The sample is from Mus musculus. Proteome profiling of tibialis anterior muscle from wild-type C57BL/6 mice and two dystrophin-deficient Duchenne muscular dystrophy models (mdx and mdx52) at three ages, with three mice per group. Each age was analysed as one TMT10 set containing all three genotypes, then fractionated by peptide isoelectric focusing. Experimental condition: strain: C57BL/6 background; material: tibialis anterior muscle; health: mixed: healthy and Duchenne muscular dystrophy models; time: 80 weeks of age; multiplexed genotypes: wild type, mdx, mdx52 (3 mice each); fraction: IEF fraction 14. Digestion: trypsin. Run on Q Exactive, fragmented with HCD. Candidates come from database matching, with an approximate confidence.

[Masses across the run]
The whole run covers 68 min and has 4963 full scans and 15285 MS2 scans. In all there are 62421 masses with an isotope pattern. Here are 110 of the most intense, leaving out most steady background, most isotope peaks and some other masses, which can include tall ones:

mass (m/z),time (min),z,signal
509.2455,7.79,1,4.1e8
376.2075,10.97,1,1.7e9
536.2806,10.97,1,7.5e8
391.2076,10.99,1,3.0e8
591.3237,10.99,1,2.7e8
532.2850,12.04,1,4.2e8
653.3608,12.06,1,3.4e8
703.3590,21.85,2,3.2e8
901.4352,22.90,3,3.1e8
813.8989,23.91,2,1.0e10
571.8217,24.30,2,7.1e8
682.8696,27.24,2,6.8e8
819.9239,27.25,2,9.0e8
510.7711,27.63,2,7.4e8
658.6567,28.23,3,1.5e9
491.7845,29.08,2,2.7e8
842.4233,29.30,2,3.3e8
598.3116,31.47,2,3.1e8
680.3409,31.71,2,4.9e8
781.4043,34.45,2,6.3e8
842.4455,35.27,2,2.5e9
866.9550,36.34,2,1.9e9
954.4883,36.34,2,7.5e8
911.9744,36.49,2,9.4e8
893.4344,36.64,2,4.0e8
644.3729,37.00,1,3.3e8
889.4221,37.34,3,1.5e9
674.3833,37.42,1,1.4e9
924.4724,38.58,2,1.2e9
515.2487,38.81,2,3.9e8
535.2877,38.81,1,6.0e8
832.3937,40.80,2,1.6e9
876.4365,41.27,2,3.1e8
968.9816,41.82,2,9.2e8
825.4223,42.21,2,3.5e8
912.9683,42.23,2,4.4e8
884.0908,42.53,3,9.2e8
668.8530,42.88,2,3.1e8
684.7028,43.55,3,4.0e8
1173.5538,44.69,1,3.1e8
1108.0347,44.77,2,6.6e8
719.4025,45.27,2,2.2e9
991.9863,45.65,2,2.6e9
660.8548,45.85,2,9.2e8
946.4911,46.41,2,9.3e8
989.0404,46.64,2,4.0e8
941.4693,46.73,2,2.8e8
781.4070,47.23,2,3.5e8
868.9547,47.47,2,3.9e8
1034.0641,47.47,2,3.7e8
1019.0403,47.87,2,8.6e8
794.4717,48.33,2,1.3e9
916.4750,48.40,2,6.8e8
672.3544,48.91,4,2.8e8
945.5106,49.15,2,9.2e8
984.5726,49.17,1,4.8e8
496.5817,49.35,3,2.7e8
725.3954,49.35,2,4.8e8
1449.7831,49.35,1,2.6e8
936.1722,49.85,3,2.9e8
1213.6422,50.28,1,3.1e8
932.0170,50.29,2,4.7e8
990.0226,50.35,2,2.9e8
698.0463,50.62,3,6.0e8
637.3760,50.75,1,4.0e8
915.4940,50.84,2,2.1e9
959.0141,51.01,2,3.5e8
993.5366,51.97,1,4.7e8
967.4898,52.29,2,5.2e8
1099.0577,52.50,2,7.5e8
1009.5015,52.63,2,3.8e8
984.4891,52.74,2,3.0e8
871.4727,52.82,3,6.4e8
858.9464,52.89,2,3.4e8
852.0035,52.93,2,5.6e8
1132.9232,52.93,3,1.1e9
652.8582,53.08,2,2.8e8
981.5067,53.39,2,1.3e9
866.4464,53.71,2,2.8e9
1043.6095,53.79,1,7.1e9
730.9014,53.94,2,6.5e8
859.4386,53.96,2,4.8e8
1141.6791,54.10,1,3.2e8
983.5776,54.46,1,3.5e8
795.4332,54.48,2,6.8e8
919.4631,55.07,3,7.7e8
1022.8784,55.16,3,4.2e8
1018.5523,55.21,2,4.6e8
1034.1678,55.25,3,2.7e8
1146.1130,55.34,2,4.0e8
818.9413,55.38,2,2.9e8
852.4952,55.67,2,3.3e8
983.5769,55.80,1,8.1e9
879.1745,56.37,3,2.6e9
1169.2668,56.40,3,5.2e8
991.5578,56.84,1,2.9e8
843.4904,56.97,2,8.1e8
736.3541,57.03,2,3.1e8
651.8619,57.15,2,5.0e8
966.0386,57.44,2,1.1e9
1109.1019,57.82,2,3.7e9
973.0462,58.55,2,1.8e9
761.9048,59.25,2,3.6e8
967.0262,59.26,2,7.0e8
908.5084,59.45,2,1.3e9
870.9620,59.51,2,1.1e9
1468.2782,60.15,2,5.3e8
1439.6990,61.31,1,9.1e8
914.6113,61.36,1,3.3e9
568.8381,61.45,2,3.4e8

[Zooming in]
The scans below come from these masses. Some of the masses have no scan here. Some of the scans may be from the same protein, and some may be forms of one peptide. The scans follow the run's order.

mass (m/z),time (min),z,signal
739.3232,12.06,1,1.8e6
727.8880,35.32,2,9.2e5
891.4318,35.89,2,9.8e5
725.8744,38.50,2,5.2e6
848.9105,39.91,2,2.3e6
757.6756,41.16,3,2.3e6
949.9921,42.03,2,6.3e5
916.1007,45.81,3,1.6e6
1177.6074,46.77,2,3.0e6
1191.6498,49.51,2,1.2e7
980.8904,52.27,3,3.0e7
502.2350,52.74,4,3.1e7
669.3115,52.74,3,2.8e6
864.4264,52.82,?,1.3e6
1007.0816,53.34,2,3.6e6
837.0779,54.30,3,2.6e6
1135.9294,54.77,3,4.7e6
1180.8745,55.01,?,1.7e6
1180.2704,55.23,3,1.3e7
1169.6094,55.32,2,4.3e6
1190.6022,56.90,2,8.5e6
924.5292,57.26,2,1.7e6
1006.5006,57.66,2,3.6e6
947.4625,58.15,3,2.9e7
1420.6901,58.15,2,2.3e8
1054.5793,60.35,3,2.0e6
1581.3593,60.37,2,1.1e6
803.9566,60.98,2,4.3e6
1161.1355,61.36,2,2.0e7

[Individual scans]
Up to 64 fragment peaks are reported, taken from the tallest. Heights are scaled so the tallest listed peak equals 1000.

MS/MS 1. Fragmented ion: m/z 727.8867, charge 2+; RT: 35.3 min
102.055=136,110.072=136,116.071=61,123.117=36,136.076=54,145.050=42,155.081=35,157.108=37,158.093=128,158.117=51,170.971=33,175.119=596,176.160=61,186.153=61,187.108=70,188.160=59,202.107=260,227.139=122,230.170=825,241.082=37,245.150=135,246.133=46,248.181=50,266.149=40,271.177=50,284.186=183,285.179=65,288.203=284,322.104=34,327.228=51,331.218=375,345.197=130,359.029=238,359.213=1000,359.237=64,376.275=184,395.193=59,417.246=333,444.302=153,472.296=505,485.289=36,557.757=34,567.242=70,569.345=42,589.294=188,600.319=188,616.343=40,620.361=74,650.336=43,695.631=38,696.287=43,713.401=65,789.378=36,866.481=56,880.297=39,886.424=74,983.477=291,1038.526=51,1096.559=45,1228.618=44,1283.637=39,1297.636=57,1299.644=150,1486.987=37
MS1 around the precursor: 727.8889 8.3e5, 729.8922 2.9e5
Fragment assignments: E immonium (102.055) | y1-H2O (157.108) | y1-NH3 (158.093) | y1 (175.119) | tag ion (230.170) | int PPA (266.149) | y2-NH3 (271.177) | y2 (288.203) | a1 (331.218) | b1 (359.213) | y7++ (395.193) | y3 (417.246) | a2 (444.302) | b2 (472.296) | int PPAEGD (567.242) | b3 (569.345) | y5 (589.294) | y7 (789.378) | b6 (866.481) | y8 (886.424) | y9 (983.477) | b8 (1038.526) | y10 (1096.559)
First choice: [TMT6plex]-ELPPAEGDELR
Probability: 99%

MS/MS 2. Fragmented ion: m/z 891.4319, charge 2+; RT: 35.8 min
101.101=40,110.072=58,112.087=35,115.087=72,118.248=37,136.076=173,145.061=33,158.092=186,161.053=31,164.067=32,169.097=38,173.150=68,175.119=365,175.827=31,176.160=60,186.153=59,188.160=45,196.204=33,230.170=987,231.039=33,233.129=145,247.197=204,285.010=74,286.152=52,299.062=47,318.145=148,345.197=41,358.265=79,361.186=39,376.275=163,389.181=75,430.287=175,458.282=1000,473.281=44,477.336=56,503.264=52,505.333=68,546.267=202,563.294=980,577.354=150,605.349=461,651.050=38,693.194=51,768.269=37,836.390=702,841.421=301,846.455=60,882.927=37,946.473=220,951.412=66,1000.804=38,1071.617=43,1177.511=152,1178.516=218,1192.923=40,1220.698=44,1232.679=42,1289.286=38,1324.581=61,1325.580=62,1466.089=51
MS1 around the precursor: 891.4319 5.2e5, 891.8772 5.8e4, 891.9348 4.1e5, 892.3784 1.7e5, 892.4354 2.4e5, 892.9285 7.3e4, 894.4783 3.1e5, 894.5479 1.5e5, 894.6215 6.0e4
Fragment assignments: R-NH3 immonium (112.087) | Y immonium (136.076) | int GS (145.061) | y1-NH3 (158.092) | y1 (175.119) | tag ion (230.170) | y3-NH3 (286.152) | int PYG (318.145) | int PYGA (389.181) | a1 (430.287) | b1 (458.282) | y5-NH3 (546.267) | y5 (563.294) | a2 (577.354) | b2 (605.349) | y8 (836.390) | b5 (946.473) | y9 (951.412) | y11 (1177.511) | y11 isotope (1178.516) | y12 (1324.581) | y12 isotope (1325.580)
First choice: [TMT6plex]-K[Succinyl]FPEDGSEPYGAR
Probability: 90%

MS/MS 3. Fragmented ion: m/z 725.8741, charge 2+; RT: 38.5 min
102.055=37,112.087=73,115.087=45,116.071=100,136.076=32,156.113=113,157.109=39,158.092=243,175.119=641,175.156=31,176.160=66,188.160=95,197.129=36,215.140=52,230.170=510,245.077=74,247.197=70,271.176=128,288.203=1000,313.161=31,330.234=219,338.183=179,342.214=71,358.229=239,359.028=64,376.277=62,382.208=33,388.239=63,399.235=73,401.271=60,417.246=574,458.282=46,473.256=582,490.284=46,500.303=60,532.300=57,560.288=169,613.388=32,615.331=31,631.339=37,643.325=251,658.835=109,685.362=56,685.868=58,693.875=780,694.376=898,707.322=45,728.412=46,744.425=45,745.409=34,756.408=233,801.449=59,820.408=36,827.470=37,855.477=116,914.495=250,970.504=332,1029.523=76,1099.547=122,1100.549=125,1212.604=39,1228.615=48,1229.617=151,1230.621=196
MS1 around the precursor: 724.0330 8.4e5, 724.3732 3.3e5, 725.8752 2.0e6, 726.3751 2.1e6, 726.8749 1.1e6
Fragment assignments: E immonium (102.055) | R-NH3 immonium (112.087) | y1-H2O (157.109) | y1-NH3 (158.092) | y1 (175.119) | tag ion (230.170) | y2-NH3 (271.176) | y2 (288.203) | a1 (330.234) | b1 (358.229) | y3-H2O (399.235) | y3 (417.246) | b2 (473.256) | b3 (560.288) | y5 (631.339) | b4-CH4SO (643.325) | p-CH4SO++ (693.875) | p-CH4SO++ isotope (694.376) | b4 (707.322) | y6 (744.425) | b5-CH4SO (756.408) | b5 (820.408) | b6-CH4SO (855.477) | y8-CH4SO (914.495) | b7-CH4SO (970.504) | y9-CH4SO (1029.523) | b8-CH4SO (1099.547) | b8-CH4SO isotope (1100.549)
First choice: [TMT6plex]-QDSM[Oxidation]LVDELR
Probability: 99%

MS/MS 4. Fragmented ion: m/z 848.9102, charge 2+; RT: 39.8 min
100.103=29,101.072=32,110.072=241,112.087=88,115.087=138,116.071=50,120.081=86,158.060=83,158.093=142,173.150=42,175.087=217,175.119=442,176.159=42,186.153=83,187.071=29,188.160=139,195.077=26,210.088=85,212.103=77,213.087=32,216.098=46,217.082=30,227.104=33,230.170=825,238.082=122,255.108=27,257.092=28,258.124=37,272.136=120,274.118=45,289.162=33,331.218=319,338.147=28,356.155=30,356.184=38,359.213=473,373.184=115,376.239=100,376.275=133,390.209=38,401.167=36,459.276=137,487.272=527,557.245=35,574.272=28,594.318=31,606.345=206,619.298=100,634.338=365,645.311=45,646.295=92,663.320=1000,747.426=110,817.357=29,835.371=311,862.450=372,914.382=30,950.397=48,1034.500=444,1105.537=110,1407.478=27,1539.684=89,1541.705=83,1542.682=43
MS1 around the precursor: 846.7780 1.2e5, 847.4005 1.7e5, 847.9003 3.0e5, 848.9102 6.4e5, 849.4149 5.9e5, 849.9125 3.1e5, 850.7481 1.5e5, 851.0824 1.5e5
Fragment assignments: Q immonium (101.072) | R-NH3 immonium (112.087) | F immonium (120.081) | y1-NH3 (158.093) | y1 (175.119) | int DA (187.071) | int TN (216.098) | tag ion (230.170) | y2-NH3 (272.136) | int AW[Oxidation] (274.118) | y2 (289.162) | a1 (331.218) | b1 (359.213) | y3-NH3 (373.184) | y3 (390.209) | int LDGD (401.167) | a2 (459.276) | b2 (487.272) | y4-H2O (574.272) | a3 (606.345) | b3 (634.338) | y5-H2O (645.311) | y5-NH3 (646.295) | y5 (663.320) | b4 (747.426) | y7-H2O (817.357) | y7 (835.371) | b5 (862.450) | y8 (950.397) | b7 (1034.500) | b8 (1105.537)
First choice: [TMT6plex]-EQFLDGDAW[Oxidation]TNR
Probability: 90%

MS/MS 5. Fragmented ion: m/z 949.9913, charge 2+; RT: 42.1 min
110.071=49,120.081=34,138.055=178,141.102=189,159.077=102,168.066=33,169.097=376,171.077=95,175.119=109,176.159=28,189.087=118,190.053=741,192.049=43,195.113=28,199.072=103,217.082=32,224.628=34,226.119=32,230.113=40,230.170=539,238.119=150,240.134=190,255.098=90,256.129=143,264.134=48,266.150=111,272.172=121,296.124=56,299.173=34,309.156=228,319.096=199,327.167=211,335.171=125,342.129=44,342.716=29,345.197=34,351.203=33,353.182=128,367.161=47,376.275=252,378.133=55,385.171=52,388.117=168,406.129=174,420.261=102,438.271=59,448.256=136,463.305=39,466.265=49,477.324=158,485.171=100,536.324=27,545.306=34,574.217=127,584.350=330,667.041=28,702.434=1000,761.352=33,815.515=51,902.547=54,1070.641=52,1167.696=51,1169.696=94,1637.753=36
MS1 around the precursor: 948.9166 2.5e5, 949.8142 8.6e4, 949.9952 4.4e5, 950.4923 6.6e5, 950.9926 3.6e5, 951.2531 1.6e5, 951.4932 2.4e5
Fragment assignments: int PA-CO (141.102) | int AS (159.077) | int PA (169.097) | int ES-CO (189.087) | b1 (190.053) | int PP (195.113) | int ES-H2O (199.072) | int ES (217.082) | int PQ (226.119) | int QT (230.113) | tag ion (230.170) | int SPA-H2O (238.119) | int PAA (240.134) | b2-CH4SO (255.098) | int SPA (256.129) | int PPA (266.150) | int PQT-H2O (309.156) | b2 (319.096) | int PQT (327.167) | b3-CH4SO (342.129) | int ASPP (353.182) | y1 (376.275) | a3 (378.133) | int ESPA (385.171) | b3-H2O (388.117) | b3 (406.129) | int PPASL (466.265) | y2 (477.324) | b4-H2O (485.171) | b5 (574.217) | y9++ (584.350) | y4 (702.434) | y5 (815.515) | y6 (902.547) | y8 (1070.641) | y9 (1167.696)
First choice: [Acetyl]-M[Oxidation]ESPAASPPASLPQTK[TMT6plex]
Probability: 99%

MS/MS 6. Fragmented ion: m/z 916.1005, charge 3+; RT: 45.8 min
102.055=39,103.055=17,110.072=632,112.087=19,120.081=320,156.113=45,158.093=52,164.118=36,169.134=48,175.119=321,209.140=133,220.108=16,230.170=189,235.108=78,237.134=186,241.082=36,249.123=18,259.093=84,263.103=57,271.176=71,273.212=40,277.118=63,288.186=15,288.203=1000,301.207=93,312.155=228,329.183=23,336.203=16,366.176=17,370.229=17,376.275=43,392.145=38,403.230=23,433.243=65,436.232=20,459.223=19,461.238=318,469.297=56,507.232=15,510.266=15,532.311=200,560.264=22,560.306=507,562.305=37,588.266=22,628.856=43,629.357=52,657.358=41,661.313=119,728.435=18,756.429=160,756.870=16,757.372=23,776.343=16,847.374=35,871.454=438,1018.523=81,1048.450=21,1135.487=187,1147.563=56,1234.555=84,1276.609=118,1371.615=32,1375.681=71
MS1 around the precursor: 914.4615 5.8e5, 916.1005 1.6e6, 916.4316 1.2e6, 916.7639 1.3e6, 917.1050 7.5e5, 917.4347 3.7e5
Fragment assignments: E immonium (102.055) | H immonium (110.072) | R-NH3 immonium (112.087) | F immonium (120.081) | y1-NH3 (158.093) | y1 (175.119) | int VH-CO (209.140) | tag ion (230.170) | int DF-CO (235.108) | int VH (237.134) | int EE-H2O (241.082) | int FE-CO (249.123) | int EE (259.093) | int DF (263.103) | y2-NH3 (271.176) | a1 (273.212) | int FE (277.118) | y2 (288.203) | b1 (301.207) | int PVD (312.155) | int VHV (336.203) | int EVH (366.176) | int DFE (392.145) | y3 (403.230) | a2 (433.243) | int PVDF (459.223) | b2 (461.238) | a3 (532.311) | b3 (560.306) | int PVDFE (588.266) | b4 (657.358) | y5 (661.313) | a5 (728.435) | b5 (756.429) | b11++ (756.870) | b11++ isotope (757.372) | y6 (776.343) | y7 (847.374) | b6 (871.454) | b7 (1018.523) | y9 (1048.450) | y10 (1135.487) | b8 (1147.563) | y11 (1234.555) | b9 (1276.609) | y12 (1371.615) | b10 (1375.681)
First choice: [TMT6plex]-AC[Carbamidomethyl]VPVDFEEVHVSSNADEEDIR
Probability: 99%

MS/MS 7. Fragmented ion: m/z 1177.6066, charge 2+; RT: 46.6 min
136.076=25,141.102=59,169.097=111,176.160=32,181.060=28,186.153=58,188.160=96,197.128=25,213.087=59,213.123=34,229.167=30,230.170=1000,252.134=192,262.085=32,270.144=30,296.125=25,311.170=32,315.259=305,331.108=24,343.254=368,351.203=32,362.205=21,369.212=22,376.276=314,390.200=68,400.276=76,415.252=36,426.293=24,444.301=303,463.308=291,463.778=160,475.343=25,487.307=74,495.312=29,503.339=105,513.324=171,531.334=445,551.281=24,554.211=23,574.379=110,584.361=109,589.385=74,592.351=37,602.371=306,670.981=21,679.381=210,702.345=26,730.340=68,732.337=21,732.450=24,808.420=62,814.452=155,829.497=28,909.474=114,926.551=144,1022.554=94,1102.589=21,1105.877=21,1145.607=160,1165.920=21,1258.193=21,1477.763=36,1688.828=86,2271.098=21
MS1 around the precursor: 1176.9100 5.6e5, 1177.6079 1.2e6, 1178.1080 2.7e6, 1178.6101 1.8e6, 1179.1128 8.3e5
Fragment assignments: int AP-CO (141.102) | int AP (169.097) | int PD (213.087) | tag ion (230.170) | a1 (315.259) | b1 (343.254) | y1 (376.276) | b2-H2O (426.293) | b2 (444.301) | y2 (463.308) | a3 (503.339) | b3-H2O (513.324) | b3 (531.334) | a4 (574.379) | b4-H2O (584.361) | y3 (592.351) | b4 (602.371) | y4 (679.381) | y5 (808.420) | b6 (814.452) | y6 (909.474) | y7 (1022.554) | p-CH4SO++ (1145.607)
First choice: [TMT6plex]-ITSAPDM[Oxidation]EEILTESESK[TMT6plex]
Probability: 99%

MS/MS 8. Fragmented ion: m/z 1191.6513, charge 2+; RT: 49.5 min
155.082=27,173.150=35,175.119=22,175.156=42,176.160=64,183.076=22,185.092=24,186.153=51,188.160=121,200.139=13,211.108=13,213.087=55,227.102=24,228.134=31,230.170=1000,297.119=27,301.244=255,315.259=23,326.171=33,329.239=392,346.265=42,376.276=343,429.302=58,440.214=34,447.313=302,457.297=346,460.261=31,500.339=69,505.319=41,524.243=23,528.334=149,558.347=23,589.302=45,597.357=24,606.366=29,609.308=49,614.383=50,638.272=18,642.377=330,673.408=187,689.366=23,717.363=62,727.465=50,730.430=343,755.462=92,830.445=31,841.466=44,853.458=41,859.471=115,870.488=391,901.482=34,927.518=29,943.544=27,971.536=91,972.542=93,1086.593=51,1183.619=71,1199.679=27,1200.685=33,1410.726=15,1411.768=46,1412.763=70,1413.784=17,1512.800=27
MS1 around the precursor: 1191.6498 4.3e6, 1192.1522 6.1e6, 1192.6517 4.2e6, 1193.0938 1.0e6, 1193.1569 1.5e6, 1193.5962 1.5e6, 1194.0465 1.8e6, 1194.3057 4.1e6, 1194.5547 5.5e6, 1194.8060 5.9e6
Fragment assignments: int GP (155.082) | int PD-CO (185.092) | int NL-CO (200.139) | int PD (213.087) | int PE (227.102) | int NL (228.134) | tag ion (230.170) | a1 (301.244) | int PDI (326.171) | b1 (329.239) | y1 (376.276) | a2 (429.302) | int PDIN (440.214) | y2 (447.313) | b2 (457.297) | a3 (500.339) | b3 (528.334) | y3-H2O (558.347) | a4 (614.383) | b4 (642.377) | y4 (673.408) | a5 (727.465) | y5 (730.430) | b5 (755.462) | y6-H2O (841.466) | b6-NH3 (853.458) | y6 (859.471) | b6 (870.488) | a7 (943.544) | b7 (971.536) | b7 isotope (972.542) | y8 (1086.593) | b9 (1183.619) | y9 (1199.679) | y9 isotope (1200.685) | y11 (1411.768) | y11 isotope (1412.763) | y12 (1512.800)
First choice: [TMT6plex]-VQANLDTPDINIEGPEAK[TMT6plex]
Probability: 99%

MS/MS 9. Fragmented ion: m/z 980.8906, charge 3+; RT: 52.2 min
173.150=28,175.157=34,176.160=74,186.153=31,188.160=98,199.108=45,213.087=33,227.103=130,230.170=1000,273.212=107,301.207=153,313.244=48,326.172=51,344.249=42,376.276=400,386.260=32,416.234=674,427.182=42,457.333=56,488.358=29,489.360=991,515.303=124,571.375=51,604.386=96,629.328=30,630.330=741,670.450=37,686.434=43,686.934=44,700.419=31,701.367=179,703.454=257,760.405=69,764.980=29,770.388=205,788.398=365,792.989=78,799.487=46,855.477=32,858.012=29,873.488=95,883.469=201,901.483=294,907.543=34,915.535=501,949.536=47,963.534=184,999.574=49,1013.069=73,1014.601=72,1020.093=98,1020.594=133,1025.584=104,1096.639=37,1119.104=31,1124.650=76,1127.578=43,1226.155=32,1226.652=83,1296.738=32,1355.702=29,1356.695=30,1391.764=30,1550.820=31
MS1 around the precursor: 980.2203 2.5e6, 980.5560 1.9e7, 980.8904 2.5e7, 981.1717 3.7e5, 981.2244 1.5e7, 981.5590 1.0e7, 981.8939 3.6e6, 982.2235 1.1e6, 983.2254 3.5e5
Fragment assignments: int PE-CO (199.108) | int PD (213.087) | int PE (227.103) | tag ion (230.170) | a1 (273.212) | b1 (301.207) | int PEV (326.172) | y1 (376.276) | b2 (416.234) | int PDVD (427.182) | int VK[TMT6plex] (457.333) | y2 (489.360) | b3 (515.303) | int GGVK[TMT6plex] (571.375) | y3 (604.386) | b4 (630.330) | y8++ (686.434) | y8++ isotope (686.934) | b5 (701.367) | y4 (703.454) | a6 (760.405) | b6-H2O (770.388) | b6 (788.398) | y11++ (792.989) | a7 (873.488) | b7-H2O (883.469) | b7 (901.483) | y6 (915.535) | b15++ (963.534) | b16++ (1013.069) | y7 (1014.601) | y15++ (1020.093) | y15++ isotope (1020.594) | b18++ (1119.104) | b9 (1127.578) | b20++ (1226.155) | b10 (1226.652)
First choice: [TMT6plex]-ADVDASLPEVEGGVK[TMT6plex]VPDVDIK[TMT6plex] isolated at M+1
Probability: 99%

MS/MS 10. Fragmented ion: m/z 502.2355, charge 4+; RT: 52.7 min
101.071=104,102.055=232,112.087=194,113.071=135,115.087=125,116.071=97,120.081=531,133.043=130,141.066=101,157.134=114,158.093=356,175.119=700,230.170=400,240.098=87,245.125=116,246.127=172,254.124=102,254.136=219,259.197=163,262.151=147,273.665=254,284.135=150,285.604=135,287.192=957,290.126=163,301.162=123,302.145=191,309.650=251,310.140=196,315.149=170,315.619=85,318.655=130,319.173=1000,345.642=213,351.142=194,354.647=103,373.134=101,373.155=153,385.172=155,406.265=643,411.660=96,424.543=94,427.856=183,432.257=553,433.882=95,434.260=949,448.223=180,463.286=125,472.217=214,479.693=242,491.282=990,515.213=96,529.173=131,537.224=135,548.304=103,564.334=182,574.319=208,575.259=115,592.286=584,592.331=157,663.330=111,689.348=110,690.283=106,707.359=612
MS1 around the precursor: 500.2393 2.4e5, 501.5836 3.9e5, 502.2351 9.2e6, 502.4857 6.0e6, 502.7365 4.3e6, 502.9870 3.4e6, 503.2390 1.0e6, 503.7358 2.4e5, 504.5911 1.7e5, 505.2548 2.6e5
Fragment assignments: Q immonium (101.071) | E immonium (102.055) | R-NH3 immonium (112.087) | F immonium (120.081) | C(cam) immonium (133.043) | y1-NH3 (158.093) | y1 (175.119) | tag ion (230.170) | y2-NH3 (245.125) | a1 (259.197) | y2 (262.151) | b1 (287.192) | y3-H2O (301.162) | y3-NH3 (302.145) | y3 (319.173) | y6++ (373.134) | a2 (406.265) | y4 (432.257) | b2 (434.260) | a3 (463.286) | b3 (491.282) | a4 (564.334) | b4-H2O (574.319) | y5-NH3 (575.259) | y5 (592.286) | b4 (592.331) | b5-H2O (689.348) | b5 (707.359)
First choice: [TMT6plex]-GFGTDEQAIIDC[Carbamidomethyl]LGSR with a calcium ion in place of two protons (+37.947 Da); the site is not settled
Probability: 90%

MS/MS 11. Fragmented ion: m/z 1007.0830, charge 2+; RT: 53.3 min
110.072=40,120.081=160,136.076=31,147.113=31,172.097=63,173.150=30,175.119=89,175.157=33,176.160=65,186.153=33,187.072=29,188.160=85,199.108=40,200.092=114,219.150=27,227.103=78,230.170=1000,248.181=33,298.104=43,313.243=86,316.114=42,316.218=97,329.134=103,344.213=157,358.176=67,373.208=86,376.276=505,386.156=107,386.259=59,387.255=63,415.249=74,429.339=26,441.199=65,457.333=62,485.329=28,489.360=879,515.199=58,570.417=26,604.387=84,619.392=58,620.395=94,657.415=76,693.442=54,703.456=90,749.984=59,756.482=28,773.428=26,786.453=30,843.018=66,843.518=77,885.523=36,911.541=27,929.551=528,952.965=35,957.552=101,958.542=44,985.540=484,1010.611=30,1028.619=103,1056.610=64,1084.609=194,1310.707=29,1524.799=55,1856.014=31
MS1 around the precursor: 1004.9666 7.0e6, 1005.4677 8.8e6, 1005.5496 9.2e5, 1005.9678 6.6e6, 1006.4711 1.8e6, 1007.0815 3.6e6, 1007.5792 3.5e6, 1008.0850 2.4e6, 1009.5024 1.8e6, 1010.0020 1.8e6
Fragment assignments: int EG (187.072) | int PE-CO (199.108) | int PE (227.103) | tag ion (230.170) | int EGE-H2O (298.104) | int EGE (316.114) | y1 (376.276) | int PEVD (441.199) | y2 (489.360) | y3 (604.387) | y4 (703.456) | y6-H2O (911.541) | y6 (929.551) | a6 (957.552) | b6 (985.540) | y7-H2O (1010.611) | y7 (1028.619) | a7 (1056.610) | b7 (1084.609) | b9 (1310.707) | b11 (1524.799)
First choice: [TMT6plex]-VEGEIK[Succinyl]VPEVDIK[TMT6plex]
Probability: 90%

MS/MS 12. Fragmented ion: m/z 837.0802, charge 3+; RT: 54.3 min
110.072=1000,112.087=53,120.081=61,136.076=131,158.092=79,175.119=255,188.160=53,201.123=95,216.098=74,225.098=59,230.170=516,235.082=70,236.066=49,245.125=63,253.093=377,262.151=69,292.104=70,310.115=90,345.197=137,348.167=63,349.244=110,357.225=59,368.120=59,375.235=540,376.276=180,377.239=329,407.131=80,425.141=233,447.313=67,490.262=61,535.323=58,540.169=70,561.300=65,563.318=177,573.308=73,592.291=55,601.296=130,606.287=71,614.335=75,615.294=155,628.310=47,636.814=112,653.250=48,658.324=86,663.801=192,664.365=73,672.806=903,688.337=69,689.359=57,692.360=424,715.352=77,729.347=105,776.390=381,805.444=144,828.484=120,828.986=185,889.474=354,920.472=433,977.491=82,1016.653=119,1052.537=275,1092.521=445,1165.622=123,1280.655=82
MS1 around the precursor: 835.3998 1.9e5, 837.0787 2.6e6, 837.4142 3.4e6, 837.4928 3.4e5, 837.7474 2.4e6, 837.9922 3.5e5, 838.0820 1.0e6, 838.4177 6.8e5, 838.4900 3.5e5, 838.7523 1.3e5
Fragment assignments: H immonium (110.072) | R-NH3 immonium (112.087) | F immonium (120.081) | Y immonium (136.076) | y1-NH3 (158.092) | y1 (175.119) | int IS (201.123) | int SQ (216.098) | int DH-CO (225.098) | tag ion (230.170) | y2-NH3 (245.125) | int DH (253.093) | y2 (262.151) | int GDH (310.115) | a1 (349.244) | y3-H2O (357.225) | int DHD (368.120) | y3 (375.235) | b1 (377.239) | int DGDH (425.141) | y4 (490.262) | a2 (535.323) | y5 (561.300) | b2 (563.318) | b8-H2O++ (606.287) | b8++ (615.294) | b9-H2O++ (663.801) | a3 (664.365) | b9++ (672.806) | y6 (689.359) | b3 (692.360) | b10++ (729.347) | y7 (776.390) | b4 (805.444) | y8 (889.474) | b5 (920.472) | b6 (977.491) | y9 (1052.537) | b7 (1092.521) | y10 (1165.622) | y11 (1280.655)
First choice: [TMT6plex]-FWELDGDHDLYISQADLSR
Probability: 99%

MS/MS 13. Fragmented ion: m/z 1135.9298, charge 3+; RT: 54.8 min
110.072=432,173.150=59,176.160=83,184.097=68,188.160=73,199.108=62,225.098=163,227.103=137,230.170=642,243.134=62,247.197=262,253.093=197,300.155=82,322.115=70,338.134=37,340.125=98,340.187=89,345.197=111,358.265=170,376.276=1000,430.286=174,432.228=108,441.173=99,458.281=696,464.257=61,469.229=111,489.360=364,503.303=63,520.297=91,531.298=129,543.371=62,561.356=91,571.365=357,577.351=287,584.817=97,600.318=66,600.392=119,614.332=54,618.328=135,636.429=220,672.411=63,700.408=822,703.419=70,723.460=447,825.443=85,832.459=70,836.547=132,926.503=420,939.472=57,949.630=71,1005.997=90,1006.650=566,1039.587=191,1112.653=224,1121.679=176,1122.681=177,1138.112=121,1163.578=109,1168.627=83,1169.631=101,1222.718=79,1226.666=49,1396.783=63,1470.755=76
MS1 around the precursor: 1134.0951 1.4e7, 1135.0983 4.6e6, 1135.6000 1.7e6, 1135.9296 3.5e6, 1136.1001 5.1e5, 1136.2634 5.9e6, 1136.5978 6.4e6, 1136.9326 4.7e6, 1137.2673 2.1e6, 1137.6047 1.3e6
Fragment assignments: H immonium (110.072) | int EP-CO (199.108) | int SH (225.098) | int EP (227.103) | tag ion (230.170) | int IE (243.134) | int HD (253.093) | int LEG (300.155) | int SHD-H2O (322.115) | int SHD (340.125) | int IEP (340.187) | y1-H2O (358.265) | y1 (376.276) | a1 (430.286) | int TSHD (441.173) | b1 (458.281) | int IEPE (469.229) | y2 (489.360) | b6++ (520.297) | a2 (543.371) | b2 (571.365) | b7++ (584.817) | y3 (636.429) | a3 (672.411) | b3 (700.408) | y4 (723.460) | y5 (836.547) | b5 (926.503) | b15-NH3++ (939.472) | y6 (949.630) | y7 (1006.650) | b6 (1039.587) | y8 (1121.679) | y8 isotope (1122.681) | b7 (1168.627) | b7 isotope (1169.631) | y9 (1222.718) | y11 (1396.783) | b11 (1470.755)
First choice: [TMT6plex]-K[Succinyl]IEPELEGSSAVTSHDSSTN[Deamidated]GLISFIK[TMT6plex]
Probability: 90%

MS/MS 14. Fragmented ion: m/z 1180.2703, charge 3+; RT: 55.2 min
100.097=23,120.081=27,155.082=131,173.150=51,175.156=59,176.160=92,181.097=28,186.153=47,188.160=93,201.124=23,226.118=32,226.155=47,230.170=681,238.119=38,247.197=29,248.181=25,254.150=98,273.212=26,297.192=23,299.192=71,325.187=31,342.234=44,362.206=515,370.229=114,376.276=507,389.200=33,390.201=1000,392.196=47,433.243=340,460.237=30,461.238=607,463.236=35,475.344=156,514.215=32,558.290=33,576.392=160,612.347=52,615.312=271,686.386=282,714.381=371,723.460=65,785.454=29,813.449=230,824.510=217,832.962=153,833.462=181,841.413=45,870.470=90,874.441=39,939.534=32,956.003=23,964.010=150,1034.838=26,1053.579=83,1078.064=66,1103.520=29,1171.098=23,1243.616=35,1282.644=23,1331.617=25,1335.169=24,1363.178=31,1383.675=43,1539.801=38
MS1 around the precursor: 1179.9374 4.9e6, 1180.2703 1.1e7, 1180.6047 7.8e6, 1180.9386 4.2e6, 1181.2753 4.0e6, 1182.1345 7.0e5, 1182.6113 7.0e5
Fragment assignments: F immonium (120.081) | int PG (155.082) | int TV (201.124) | int APG (226.118) | tag ion (230.170) | int PGV (254.150) | int APGV (325.187) | a1 (362.206) | y1 (376.276) | b1 (390.201) | a2 (433.243) | b2 (461.238) | y2 (475.344) | int PTEAD (514.215) | b3 (558.290) | y3 (576.392) | b4 (615.312) | a5 (686.386) | b5 (714.381) | y4 (723.460) | a6 (785.454) | b6 (813.449) | y5 (824.510) | y12++ (832.962) | y12++ isotope (833.462) | b7 (870.470) | y6 (939.534) | y14++ (964.010) | y7 (1053.579) | y16++ (1078.064) | y18++ (1171.098) | y9 (1282.644) | y22++ (1363.178) | b12 (1383.675)
First choice: [TMT6plex]-C[Carbamidomethyl]APGVVGPTEADIDFDIIRNDNDTFTVK[TMT6plex] isolated at M+1
Probability: 99%

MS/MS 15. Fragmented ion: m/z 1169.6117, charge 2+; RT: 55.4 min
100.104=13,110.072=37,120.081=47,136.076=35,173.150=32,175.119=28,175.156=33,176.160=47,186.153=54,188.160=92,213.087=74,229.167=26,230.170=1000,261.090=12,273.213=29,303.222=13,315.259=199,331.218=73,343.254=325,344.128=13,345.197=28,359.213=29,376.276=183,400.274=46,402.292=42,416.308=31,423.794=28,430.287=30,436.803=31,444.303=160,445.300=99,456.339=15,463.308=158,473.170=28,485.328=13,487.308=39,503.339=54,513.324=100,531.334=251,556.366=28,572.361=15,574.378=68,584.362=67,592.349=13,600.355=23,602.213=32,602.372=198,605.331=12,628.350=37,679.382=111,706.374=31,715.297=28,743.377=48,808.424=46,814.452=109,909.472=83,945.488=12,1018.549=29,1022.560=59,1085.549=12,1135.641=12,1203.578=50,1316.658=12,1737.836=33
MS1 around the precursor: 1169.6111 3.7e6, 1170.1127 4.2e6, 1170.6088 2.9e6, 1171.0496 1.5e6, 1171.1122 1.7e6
Against scan 7, this peptide measures about 15.99 Da lighter. Recurring here: that scan's b6, y1, y2, y3, y4, y5, y6 and y7.
Fragment assignments: int PD (213.087) | tag ion (230.170) | int ME (261.090) | a1 (315.259) | b1 (343.254) | int PDM (344.128) | y1 (376.276) | a2 (416.308) | b2 (444.303) | y2-H2O (445.300) | y2 (463.308) | int PDME (473.170) | a3 (503.339) | b3-H2O (513.324) | b3 (531.334) | a4 (574.378) | b4-H2O (584.362) | y3 (592.349) | int PDMEE (602.213) | b4 (602.372) | y4 (679.382) | int PDMEEI (715.297) | y5 (808.424) | b6 (814.452) | y6 (909.472) | b7 (945.488) | y7 (1022.560) | y8 (1135.641) | b9 (1203.578) | b10 (1316.658)
First choice: [TMT6plex]-ITSAPDMEEILTESESK[TMT6plex]
Probability: 99%

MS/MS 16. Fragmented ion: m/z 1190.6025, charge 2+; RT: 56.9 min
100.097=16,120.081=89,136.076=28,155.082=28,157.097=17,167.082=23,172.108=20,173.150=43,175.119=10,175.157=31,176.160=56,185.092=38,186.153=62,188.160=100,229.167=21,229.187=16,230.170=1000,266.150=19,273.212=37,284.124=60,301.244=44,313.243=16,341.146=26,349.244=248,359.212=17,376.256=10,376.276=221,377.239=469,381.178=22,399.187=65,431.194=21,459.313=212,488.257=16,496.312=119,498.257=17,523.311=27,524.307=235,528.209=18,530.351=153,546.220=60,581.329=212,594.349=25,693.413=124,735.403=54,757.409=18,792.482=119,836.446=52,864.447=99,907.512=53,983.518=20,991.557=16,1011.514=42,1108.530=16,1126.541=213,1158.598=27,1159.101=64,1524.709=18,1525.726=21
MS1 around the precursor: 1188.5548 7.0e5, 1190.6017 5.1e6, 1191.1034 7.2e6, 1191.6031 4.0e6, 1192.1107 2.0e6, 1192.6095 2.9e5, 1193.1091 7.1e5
Fragment assignments: F immonium (120.081) | Y immonium (136.076) | int GP (155.082) | int PS-CO (157.097) | int PS-H2O (167.082) | int PS (185.092) | tag ion (230.170) | int PGE (284.124) | int GPGE (341.146) | a1 (349.244) | y1 (376.276) | b1 (377.239) | int DPSV (399.187) | int PGEF (431.194) | y2-CH4SO (459.313) | a2 (496.312) | int PSVDV (498.257) | y2 (523.311) | b2 (524.307) | y3-CH4SO (530.351) | int PGEFD (546.220) | b3 (581.329) | y3 (594.349) | y4-CH4SO (693.413) | b5 (735.403) | y4 (757.409) | y5-CH4SO (792.482) | a6 (836.446) | b6 (864.447) | y6-CH4SO (907.512) | a7 (983.518) | b7 (1011.514) | b8-H2O (1108.530) | b8 (1126.541) | p-CH4SO++ (1158.598) | p-CH4SO++ isotope (1159.101) | b12 (1524.709)
First choice: [TMT6plex]-FFGPGEFDPSVDVYAM[Oxidation]K[TMT6plex]
Probability: 99%

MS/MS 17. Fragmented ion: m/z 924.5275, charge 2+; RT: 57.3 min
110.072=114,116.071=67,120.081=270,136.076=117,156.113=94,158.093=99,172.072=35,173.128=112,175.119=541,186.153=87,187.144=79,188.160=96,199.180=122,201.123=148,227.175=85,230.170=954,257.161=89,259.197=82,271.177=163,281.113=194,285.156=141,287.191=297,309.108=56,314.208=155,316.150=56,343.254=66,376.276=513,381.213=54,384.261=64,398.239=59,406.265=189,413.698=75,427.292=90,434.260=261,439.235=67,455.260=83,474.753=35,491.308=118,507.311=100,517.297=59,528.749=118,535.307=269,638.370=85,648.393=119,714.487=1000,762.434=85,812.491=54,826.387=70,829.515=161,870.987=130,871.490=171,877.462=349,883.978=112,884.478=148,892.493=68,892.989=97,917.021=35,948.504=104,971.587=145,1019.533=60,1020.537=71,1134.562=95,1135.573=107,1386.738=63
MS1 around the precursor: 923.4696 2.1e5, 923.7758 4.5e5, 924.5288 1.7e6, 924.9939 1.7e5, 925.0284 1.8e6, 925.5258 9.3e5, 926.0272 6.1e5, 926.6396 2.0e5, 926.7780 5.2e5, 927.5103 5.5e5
Fragment assignments: F immonium (120.081) | y1-NH3 (158.093) | int SL-CO (173.128) | y1 (175.119) | int LL-CO (199.180) | int SL (201.123) | int LL (227.175) | tag ion (230.170) | a1 (259.197) | y2-NH3 (271.177) | b1 (287.191) | int SLL (314.208) | int N[Deamidated]SL (316.150) | y3-NH3 (384.261) | a2 (406.265) | int SLLI (427.292) | b2 (434.260) | a3 (507.311) | b3-H2O (517.297) | b3 (535.307) | b4 (648.393) | y6 (714.487) | b5 (762.434) | y7-NH3 (812.491) | y7 (829.515) | b6 (877.462) | b7 (948.504) | y9 (971.587) | b8 (1019.533) | b8 isotope (1020.537) | b9 (1134.562) | b9 isotope (1135.573)
First choice: [TMT6plex]-GFTLNDAAN[Deamidated]SLLIIR
Probability: 99%

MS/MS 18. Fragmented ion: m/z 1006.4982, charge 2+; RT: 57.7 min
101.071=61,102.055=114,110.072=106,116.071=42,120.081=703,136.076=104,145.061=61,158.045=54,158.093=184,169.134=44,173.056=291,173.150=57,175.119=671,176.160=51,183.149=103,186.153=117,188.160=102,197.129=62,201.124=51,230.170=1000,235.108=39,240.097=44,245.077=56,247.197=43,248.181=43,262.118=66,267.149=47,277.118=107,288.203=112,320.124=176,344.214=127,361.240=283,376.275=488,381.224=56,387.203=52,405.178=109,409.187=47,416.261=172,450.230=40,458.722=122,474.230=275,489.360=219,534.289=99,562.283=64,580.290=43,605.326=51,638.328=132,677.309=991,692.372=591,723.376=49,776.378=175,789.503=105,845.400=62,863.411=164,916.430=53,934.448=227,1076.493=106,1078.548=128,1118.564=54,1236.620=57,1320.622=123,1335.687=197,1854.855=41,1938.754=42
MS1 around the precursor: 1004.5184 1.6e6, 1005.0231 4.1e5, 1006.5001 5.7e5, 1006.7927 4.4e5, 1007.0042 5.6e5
Fragment assignments: Q immonium (101.071) | E immonium (102.055) | F immonium (120.081) | y1-NH3 (158.093) | y1 (175.119) | int LS (201.124) | tag ion (230.170) | int FE (277.118) | y2 (288.203) | b1 (344.214) | int FEQ (405.178) | y3 (416.261) | a2 (534.289) | b2 (562.283) | b3 (677.309) | y5 (692.372) | b4 (776.378) | b5-H2O (845.400) | b5 (863.411) | b6-H2O (916.430) | b6 (934.448) | y9 (1078.548) | b8 (1118.564) | y11 (1236.620) | b10 (1320.622) | y12 (1335.687)
First choice: [TMT6plex]-NW[Dioxidation]DVSAALSDFEQLR
Probability: 90%

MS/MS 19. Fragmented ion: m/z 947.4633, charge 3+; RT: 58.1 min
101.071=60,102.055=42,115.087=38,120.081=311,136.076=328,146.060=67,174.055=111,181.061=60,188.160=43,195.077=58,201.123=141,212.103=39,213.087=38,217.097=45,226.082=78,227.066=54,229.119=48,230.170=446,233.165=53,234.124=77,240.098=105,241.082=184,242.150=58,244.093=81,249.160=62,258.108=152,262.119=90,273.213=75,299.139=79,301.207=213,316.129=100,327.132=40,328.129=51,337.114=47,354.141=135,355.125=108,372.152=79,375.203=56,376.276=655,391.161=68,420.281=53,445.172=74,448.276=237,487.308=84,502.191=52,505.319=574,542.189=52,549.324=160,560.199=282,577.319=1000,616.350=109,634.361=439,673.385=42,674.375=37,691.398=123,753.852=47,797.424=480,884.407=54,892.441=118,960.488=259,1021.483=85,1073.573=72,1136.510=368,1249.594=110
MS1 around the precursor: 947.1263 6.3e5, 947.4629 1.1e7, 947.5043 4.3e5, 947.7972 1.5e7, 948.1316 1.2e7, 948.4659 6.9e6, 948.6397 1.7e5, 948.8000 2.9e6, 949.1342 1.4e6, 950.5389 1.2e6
Fragment assignments: Q immonium (101.071) | E immonium (102.055) | F immonium (120.081) | Y immonium (136.076) | int DI-CO (201.123) | int EN-H2O (226.082) | int DI (229.119) | tag ion (230.170) | int NF-CO (234.124) | int QE-H2O (240.098) | int IQ (242.150) | int EN (244.093) | int QE (258.108) | int NF (262.119) | a1 (273.213) | int YY-CO (299.139) | b1 (301.207) | int PW[Dioxidation] (316.129) | int YY (327.132) | int QEN-H2O (354.141) | int QEN (372.152) | int NFL (375.203) | y1 (376.276) | int ENF (391.161) | a2 (420.281) | int EPW[Dioxidation] (445.172) | b2 (448.276) | y2-H2O (487.308) | y2 (505.319) | a3 (549.324) | int PW[Dioxidation]ED (560.199) | b3 (577.319) | y3-H2O (616.350) | y3 (634.361) | b4 (674.375) | y4 (797.424) | b5 (892.441) | y5 (960.488) | b6 (1021.483) | y6 (1073.573) | b7 (1136.510) | b8 (1249.594)
First choice: [TMT6plex]-AFEPW[Dioxidation]EDIQENFLYYEEK[TMT6plex]
Probability: 90%

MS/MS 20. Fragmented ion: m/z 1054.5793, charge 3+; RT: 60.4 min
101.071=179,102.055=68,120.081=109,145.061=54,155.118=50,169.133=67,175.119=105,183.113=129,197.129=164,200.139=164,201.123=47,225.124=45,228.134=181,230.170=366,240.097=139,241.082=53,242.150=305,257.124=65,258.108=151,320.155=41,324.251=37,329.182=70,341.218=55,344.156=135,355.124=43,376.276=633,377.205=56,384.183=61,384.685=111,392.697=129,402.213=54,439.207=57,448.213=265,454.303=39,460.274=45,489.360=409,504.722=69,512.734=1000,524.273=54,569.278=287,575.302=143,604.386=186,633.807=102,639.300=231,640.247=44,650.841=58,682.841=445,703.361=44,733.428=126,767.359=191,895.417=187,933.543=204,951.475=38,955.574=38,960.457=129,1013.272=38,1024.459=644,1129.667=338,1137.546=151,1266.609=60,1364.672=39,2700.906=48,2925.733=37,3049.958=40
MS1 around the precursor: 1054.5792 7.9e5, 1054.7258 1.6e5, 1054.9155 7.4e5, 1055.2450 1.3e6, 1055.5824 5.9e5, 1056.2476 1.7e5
Fragment assignments: Q immonium (101.071) | E immonium (102.055) | F immonium (120.081) | tag ion (230.170) | int GAQ (257.124) | int ISGA (329.182) | int IQV (341.218) | int SGAQ (344.156) | y1 (376.276) | b1 (377.205) | int IQVL (454.303) | b2-CH4SO (460.274) | y2 (489.360) | b2 (524.273) | b3-CH4SO (575.302) | y3 (604.386) | b3 (639.300) | b4-CH4SO (703.361) | y4 (733.428) | b4 (767.359) | b5 (895.417) | y6 (933.543) | b6-CH4SO (960.457) | b6 (1024.459) | y8 (1129.667) | b7 (1137.546) | b9 (1364.672)
First choice: [TMT6plex]-M[Oxidation]FDQQEIQVLISGAQVPVSLEDLK[TMT6plex]
Probability: 99%

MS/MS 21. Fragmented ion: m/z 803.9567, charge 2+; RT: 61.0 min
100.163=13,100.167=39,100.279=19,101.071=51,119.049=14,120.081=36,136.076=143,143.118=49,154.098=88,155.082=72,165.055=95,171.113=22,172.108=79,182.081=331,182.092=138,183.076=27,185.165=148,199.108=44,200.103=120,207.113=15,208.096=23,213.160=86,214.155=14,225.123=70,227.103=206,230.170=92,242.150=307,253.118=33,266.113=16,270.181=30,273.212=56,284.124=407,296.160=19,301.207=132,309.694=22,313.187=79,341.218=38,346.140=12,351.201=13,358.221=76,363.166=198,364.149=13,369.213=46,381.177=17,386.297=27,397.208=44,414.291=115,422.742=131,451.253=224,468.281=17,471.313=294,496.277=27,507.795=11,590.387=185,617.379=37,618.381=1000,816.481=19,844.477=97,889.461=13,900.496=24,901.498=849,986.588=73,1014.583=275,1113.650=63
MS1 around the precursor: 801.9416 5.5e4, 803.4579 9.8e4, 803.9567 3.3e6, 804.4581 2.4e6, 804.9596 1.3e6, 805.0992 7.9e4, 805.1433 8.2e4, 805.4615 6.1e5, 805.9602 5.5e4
Fragment assignments: Q immonium (101.071) | F immonium (120.081) | Y immonium (136.076) | int LG-CO (143.118) | int LG (171.113) | int QA-CO (172.108) | y1 (182.081) | int LV-CO (185.165) | int PE-CO (199.108) | int QA (200.103) | int LV (213.160) | int IQ-CO (214.155) | int PE (227.103) | tag ion (230.170) | int IQ (242.150) | y2 (253.118) | int PEG-H2O (266.113) | int GLV (270.181) | a1 (273.212) | int PEG (284.124) | b1 (301.207) | int IQA (313.187) | int VIQ (341.218) | y3-H2O (363.166) | y3-NH3 (364.149) | y3 (381.177) | a2 (386.297) | int PEGL (397.208) | b2 (414.291) | b3 (471.313) | int PEGLV (496.277) | a4 (590.387) | b4 (618.381) | a6 (816.481) | b6 (844.477) | b7 (901.498) | a8 (986.588) | b8 (1014.583) | b9 (1113.650)
First choice: [TMT6plex]-ALGFPEGLVIQAY
Probability: 50%
Other contenders: [TMT6plex]-ALGFPEGLVLQAY 50%

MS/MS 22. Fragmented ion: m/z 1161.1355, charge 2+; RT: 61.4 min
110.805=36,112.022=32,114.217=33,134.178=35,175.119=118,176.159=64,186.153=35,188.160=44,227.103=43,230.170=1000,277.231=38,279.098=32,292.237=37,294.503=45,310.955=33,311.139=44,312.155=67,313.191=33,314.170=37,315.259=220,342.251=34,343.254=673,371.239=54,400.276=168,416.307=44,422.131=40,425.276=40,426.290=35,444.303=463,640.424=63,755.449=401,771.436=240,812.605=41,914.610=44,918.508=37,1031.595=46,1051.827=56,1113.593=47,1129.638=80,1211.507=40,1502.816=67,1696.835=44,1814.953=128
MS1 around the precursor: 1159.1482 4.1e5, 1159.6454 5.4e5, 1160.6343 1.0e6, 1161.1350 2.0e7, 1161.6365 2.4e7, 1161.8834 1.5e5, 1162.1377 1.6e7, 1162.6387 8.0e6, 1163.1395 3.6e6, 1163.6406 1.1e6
Fragment assignments: y1 (175.119) | tag ion (230.170) | int DY (279.098) | int PVD (312.155) | a1 (315.259) | b1 (343.254) | y3-CH4SO (371.239) | a2 (416.307) | b2-H2O (426.290) | b2 (444.303) | b4 (640.424) | b5 (755.449) | y7-CH4SO (771.436) | b6 (918.508) | b7 (1031.595) | y11-CH4SO (1113.593) | y14-CH4SO (1502.816)
First choice: [TMT6plex]-LTPVDYLLGVADLTGELM[Oxidation]R
Probability: 90%

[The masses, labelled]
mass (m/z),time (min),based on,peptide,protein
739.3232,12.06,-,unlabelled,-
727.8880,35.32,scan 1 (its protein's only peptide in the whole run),[TMT6plex]-ELPPAEGDELR,Gigyf1 (rests on one peptide)
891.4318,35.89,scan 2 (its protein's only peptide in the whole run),[TMT6plex]-K[Succinyl]FPEDGSEPYGAR,Fbp2 (rests on one peptide)
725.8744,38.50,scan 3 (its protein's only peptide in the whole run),[TMT6plex]-QDSM[Oxidation]LVDELR,Epx (rests on one peptide)
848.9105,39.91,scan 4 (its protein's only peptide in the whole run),[TMT6plex]-EQFLDGDAW[Oxidation]TNR,Calr (rests on one peptide)
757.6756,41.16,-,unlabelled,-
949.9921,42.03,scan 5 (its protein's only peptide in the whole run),[Acetyl]-M[Oxidation]ESPAASPPASLPQTK[TMT6plex],Map2k3 (rests on one peptide)
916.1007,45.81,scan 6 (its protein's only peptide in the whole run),[TMT6plex]-AC[Carbamidomethyl]VPVDFEEVHVSSNADEEDIR,Idh3g (rests on one peptide)
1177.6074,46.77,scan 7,[TMT6plex]-ITSAPDM[Oxidation]EEILTESESK[TMT6plex],Tsnax
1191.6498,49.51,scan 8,[TMT6plex]-VQANLDTPDINIEGPEAK[TMT6plex],Ahnak
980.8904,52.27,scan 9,[TMT6plex]-ADVDASLPEVEGGVK[TMT6plex]VPDVDIK[TMT6plex] isolated at M+1,Ahnak
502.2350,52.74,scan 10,"[TMT6plex]-GFGTDEQAIIDC[Carbamidomethyl]LGSR, carrying a calcium ion in place of two protons (+37.947 Da) at an undetermined site",Anxa11
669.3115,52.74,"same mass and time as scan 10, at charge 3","[TMT6plex]-GFGTDEQAIIDC[Carbamidomethyl]LGSR and a calcium ion in place of two protons (+37.947 Da), position not fixed by the fragments",Anxa11
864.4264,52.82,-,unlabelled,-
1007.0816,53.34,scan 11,[TMT6plex]-VEGEIK[Succinyl]VPEVDIK[TMT6plex],Ahnak
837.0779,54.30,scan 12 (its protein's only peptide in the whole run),[TMT6plex]-FWELDGDHDLYISQADLSR,Ppp2r3a (rests on one peptide)
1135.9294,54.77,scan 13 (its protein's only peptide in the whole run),[TMT6plex]-K[Succinyl]IEPELEGSSAVTSHDSSTN[Deamidated]GLISFIK[TMT6plex],Gpi (rests on one peptide)
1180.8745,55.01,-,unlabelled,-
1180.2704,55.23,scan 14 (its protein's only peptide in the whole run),[TMT6plex]-C[Carbamidomethyl]APGVVGPTEADIDFDIIRNDNDTFTVK[TMT6plex] isolated at M+1,Flna (rests on one peptide)
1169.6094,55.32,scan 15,[TMT6plex]-ITSAPDMEEILTESESK[TMT6plex],Tsnax
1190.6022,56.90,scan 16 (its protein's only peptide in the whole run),[TMT6plex]-FFGPGEFDPSVDVYAM[Oxidation]K[TMT6plex],Pip4k2b (rests on one peptide)
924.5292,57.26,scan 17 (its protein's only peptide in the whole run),[TMT6plex]-GFTLNDAAN[Deamidated]SLLIIR,Lrpprc (rests on one peptide)
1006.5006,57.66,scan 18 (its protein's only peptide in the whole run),[TMT6plex]-NW[Dioxidation]DVSAALSDFEQLR,Otud7b (rests on one peptide)
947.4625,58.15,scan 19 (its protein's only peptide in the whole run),[TMT6plex]-AFEPW[Dioxidation]EDIQENFLYYEEK[TMT6plex],Apobec2 (rests on one peptide)
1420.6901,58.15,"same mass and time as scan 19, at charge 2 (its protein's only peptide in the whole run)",[TMT6plex]-AFEPW[Dioxidation]EDIQENFLYYEEK[TMT6plex],Apobec2 (rests on one peptide)
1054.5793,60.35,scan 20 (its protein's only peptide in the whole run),[TMT6plex]-M[Oxidation]FDQQEIQVLISGAQVPVSLEDLK[TMT6plex],Ube3c (rests on one peptide)
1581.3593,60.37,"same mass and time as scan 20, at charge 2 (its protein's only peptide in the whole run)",[TMT6plex]-M[Oxidation]FDQQEIQVLISGAQVPVSLEDLK[TMT6plex],Ube3c (rests on one peptide)
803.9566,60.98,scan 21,[TMT6plex]-ALGFPEGLVIQAY (I or L uncertain),Rad23b
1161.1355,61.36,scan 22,[TMT6plex]-LTPVDYLLGVADLTGELM[Oxidation]R,Tsnax

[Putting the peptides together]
- Scans 7, 15 and 22: 2 peptides of Translin-associated protein X (Tsnax, Q9QZE7). These scans cover residues 77-93 and 182-200 of its 290 residues.
- Scans 8, 9 and 11: 3 peptides of AHNAK nucleoprotein (Ahnak, E9Q616). These scans cover residues 1462-1483, 2590-2602 and 4944-4961 of its 5656 residues.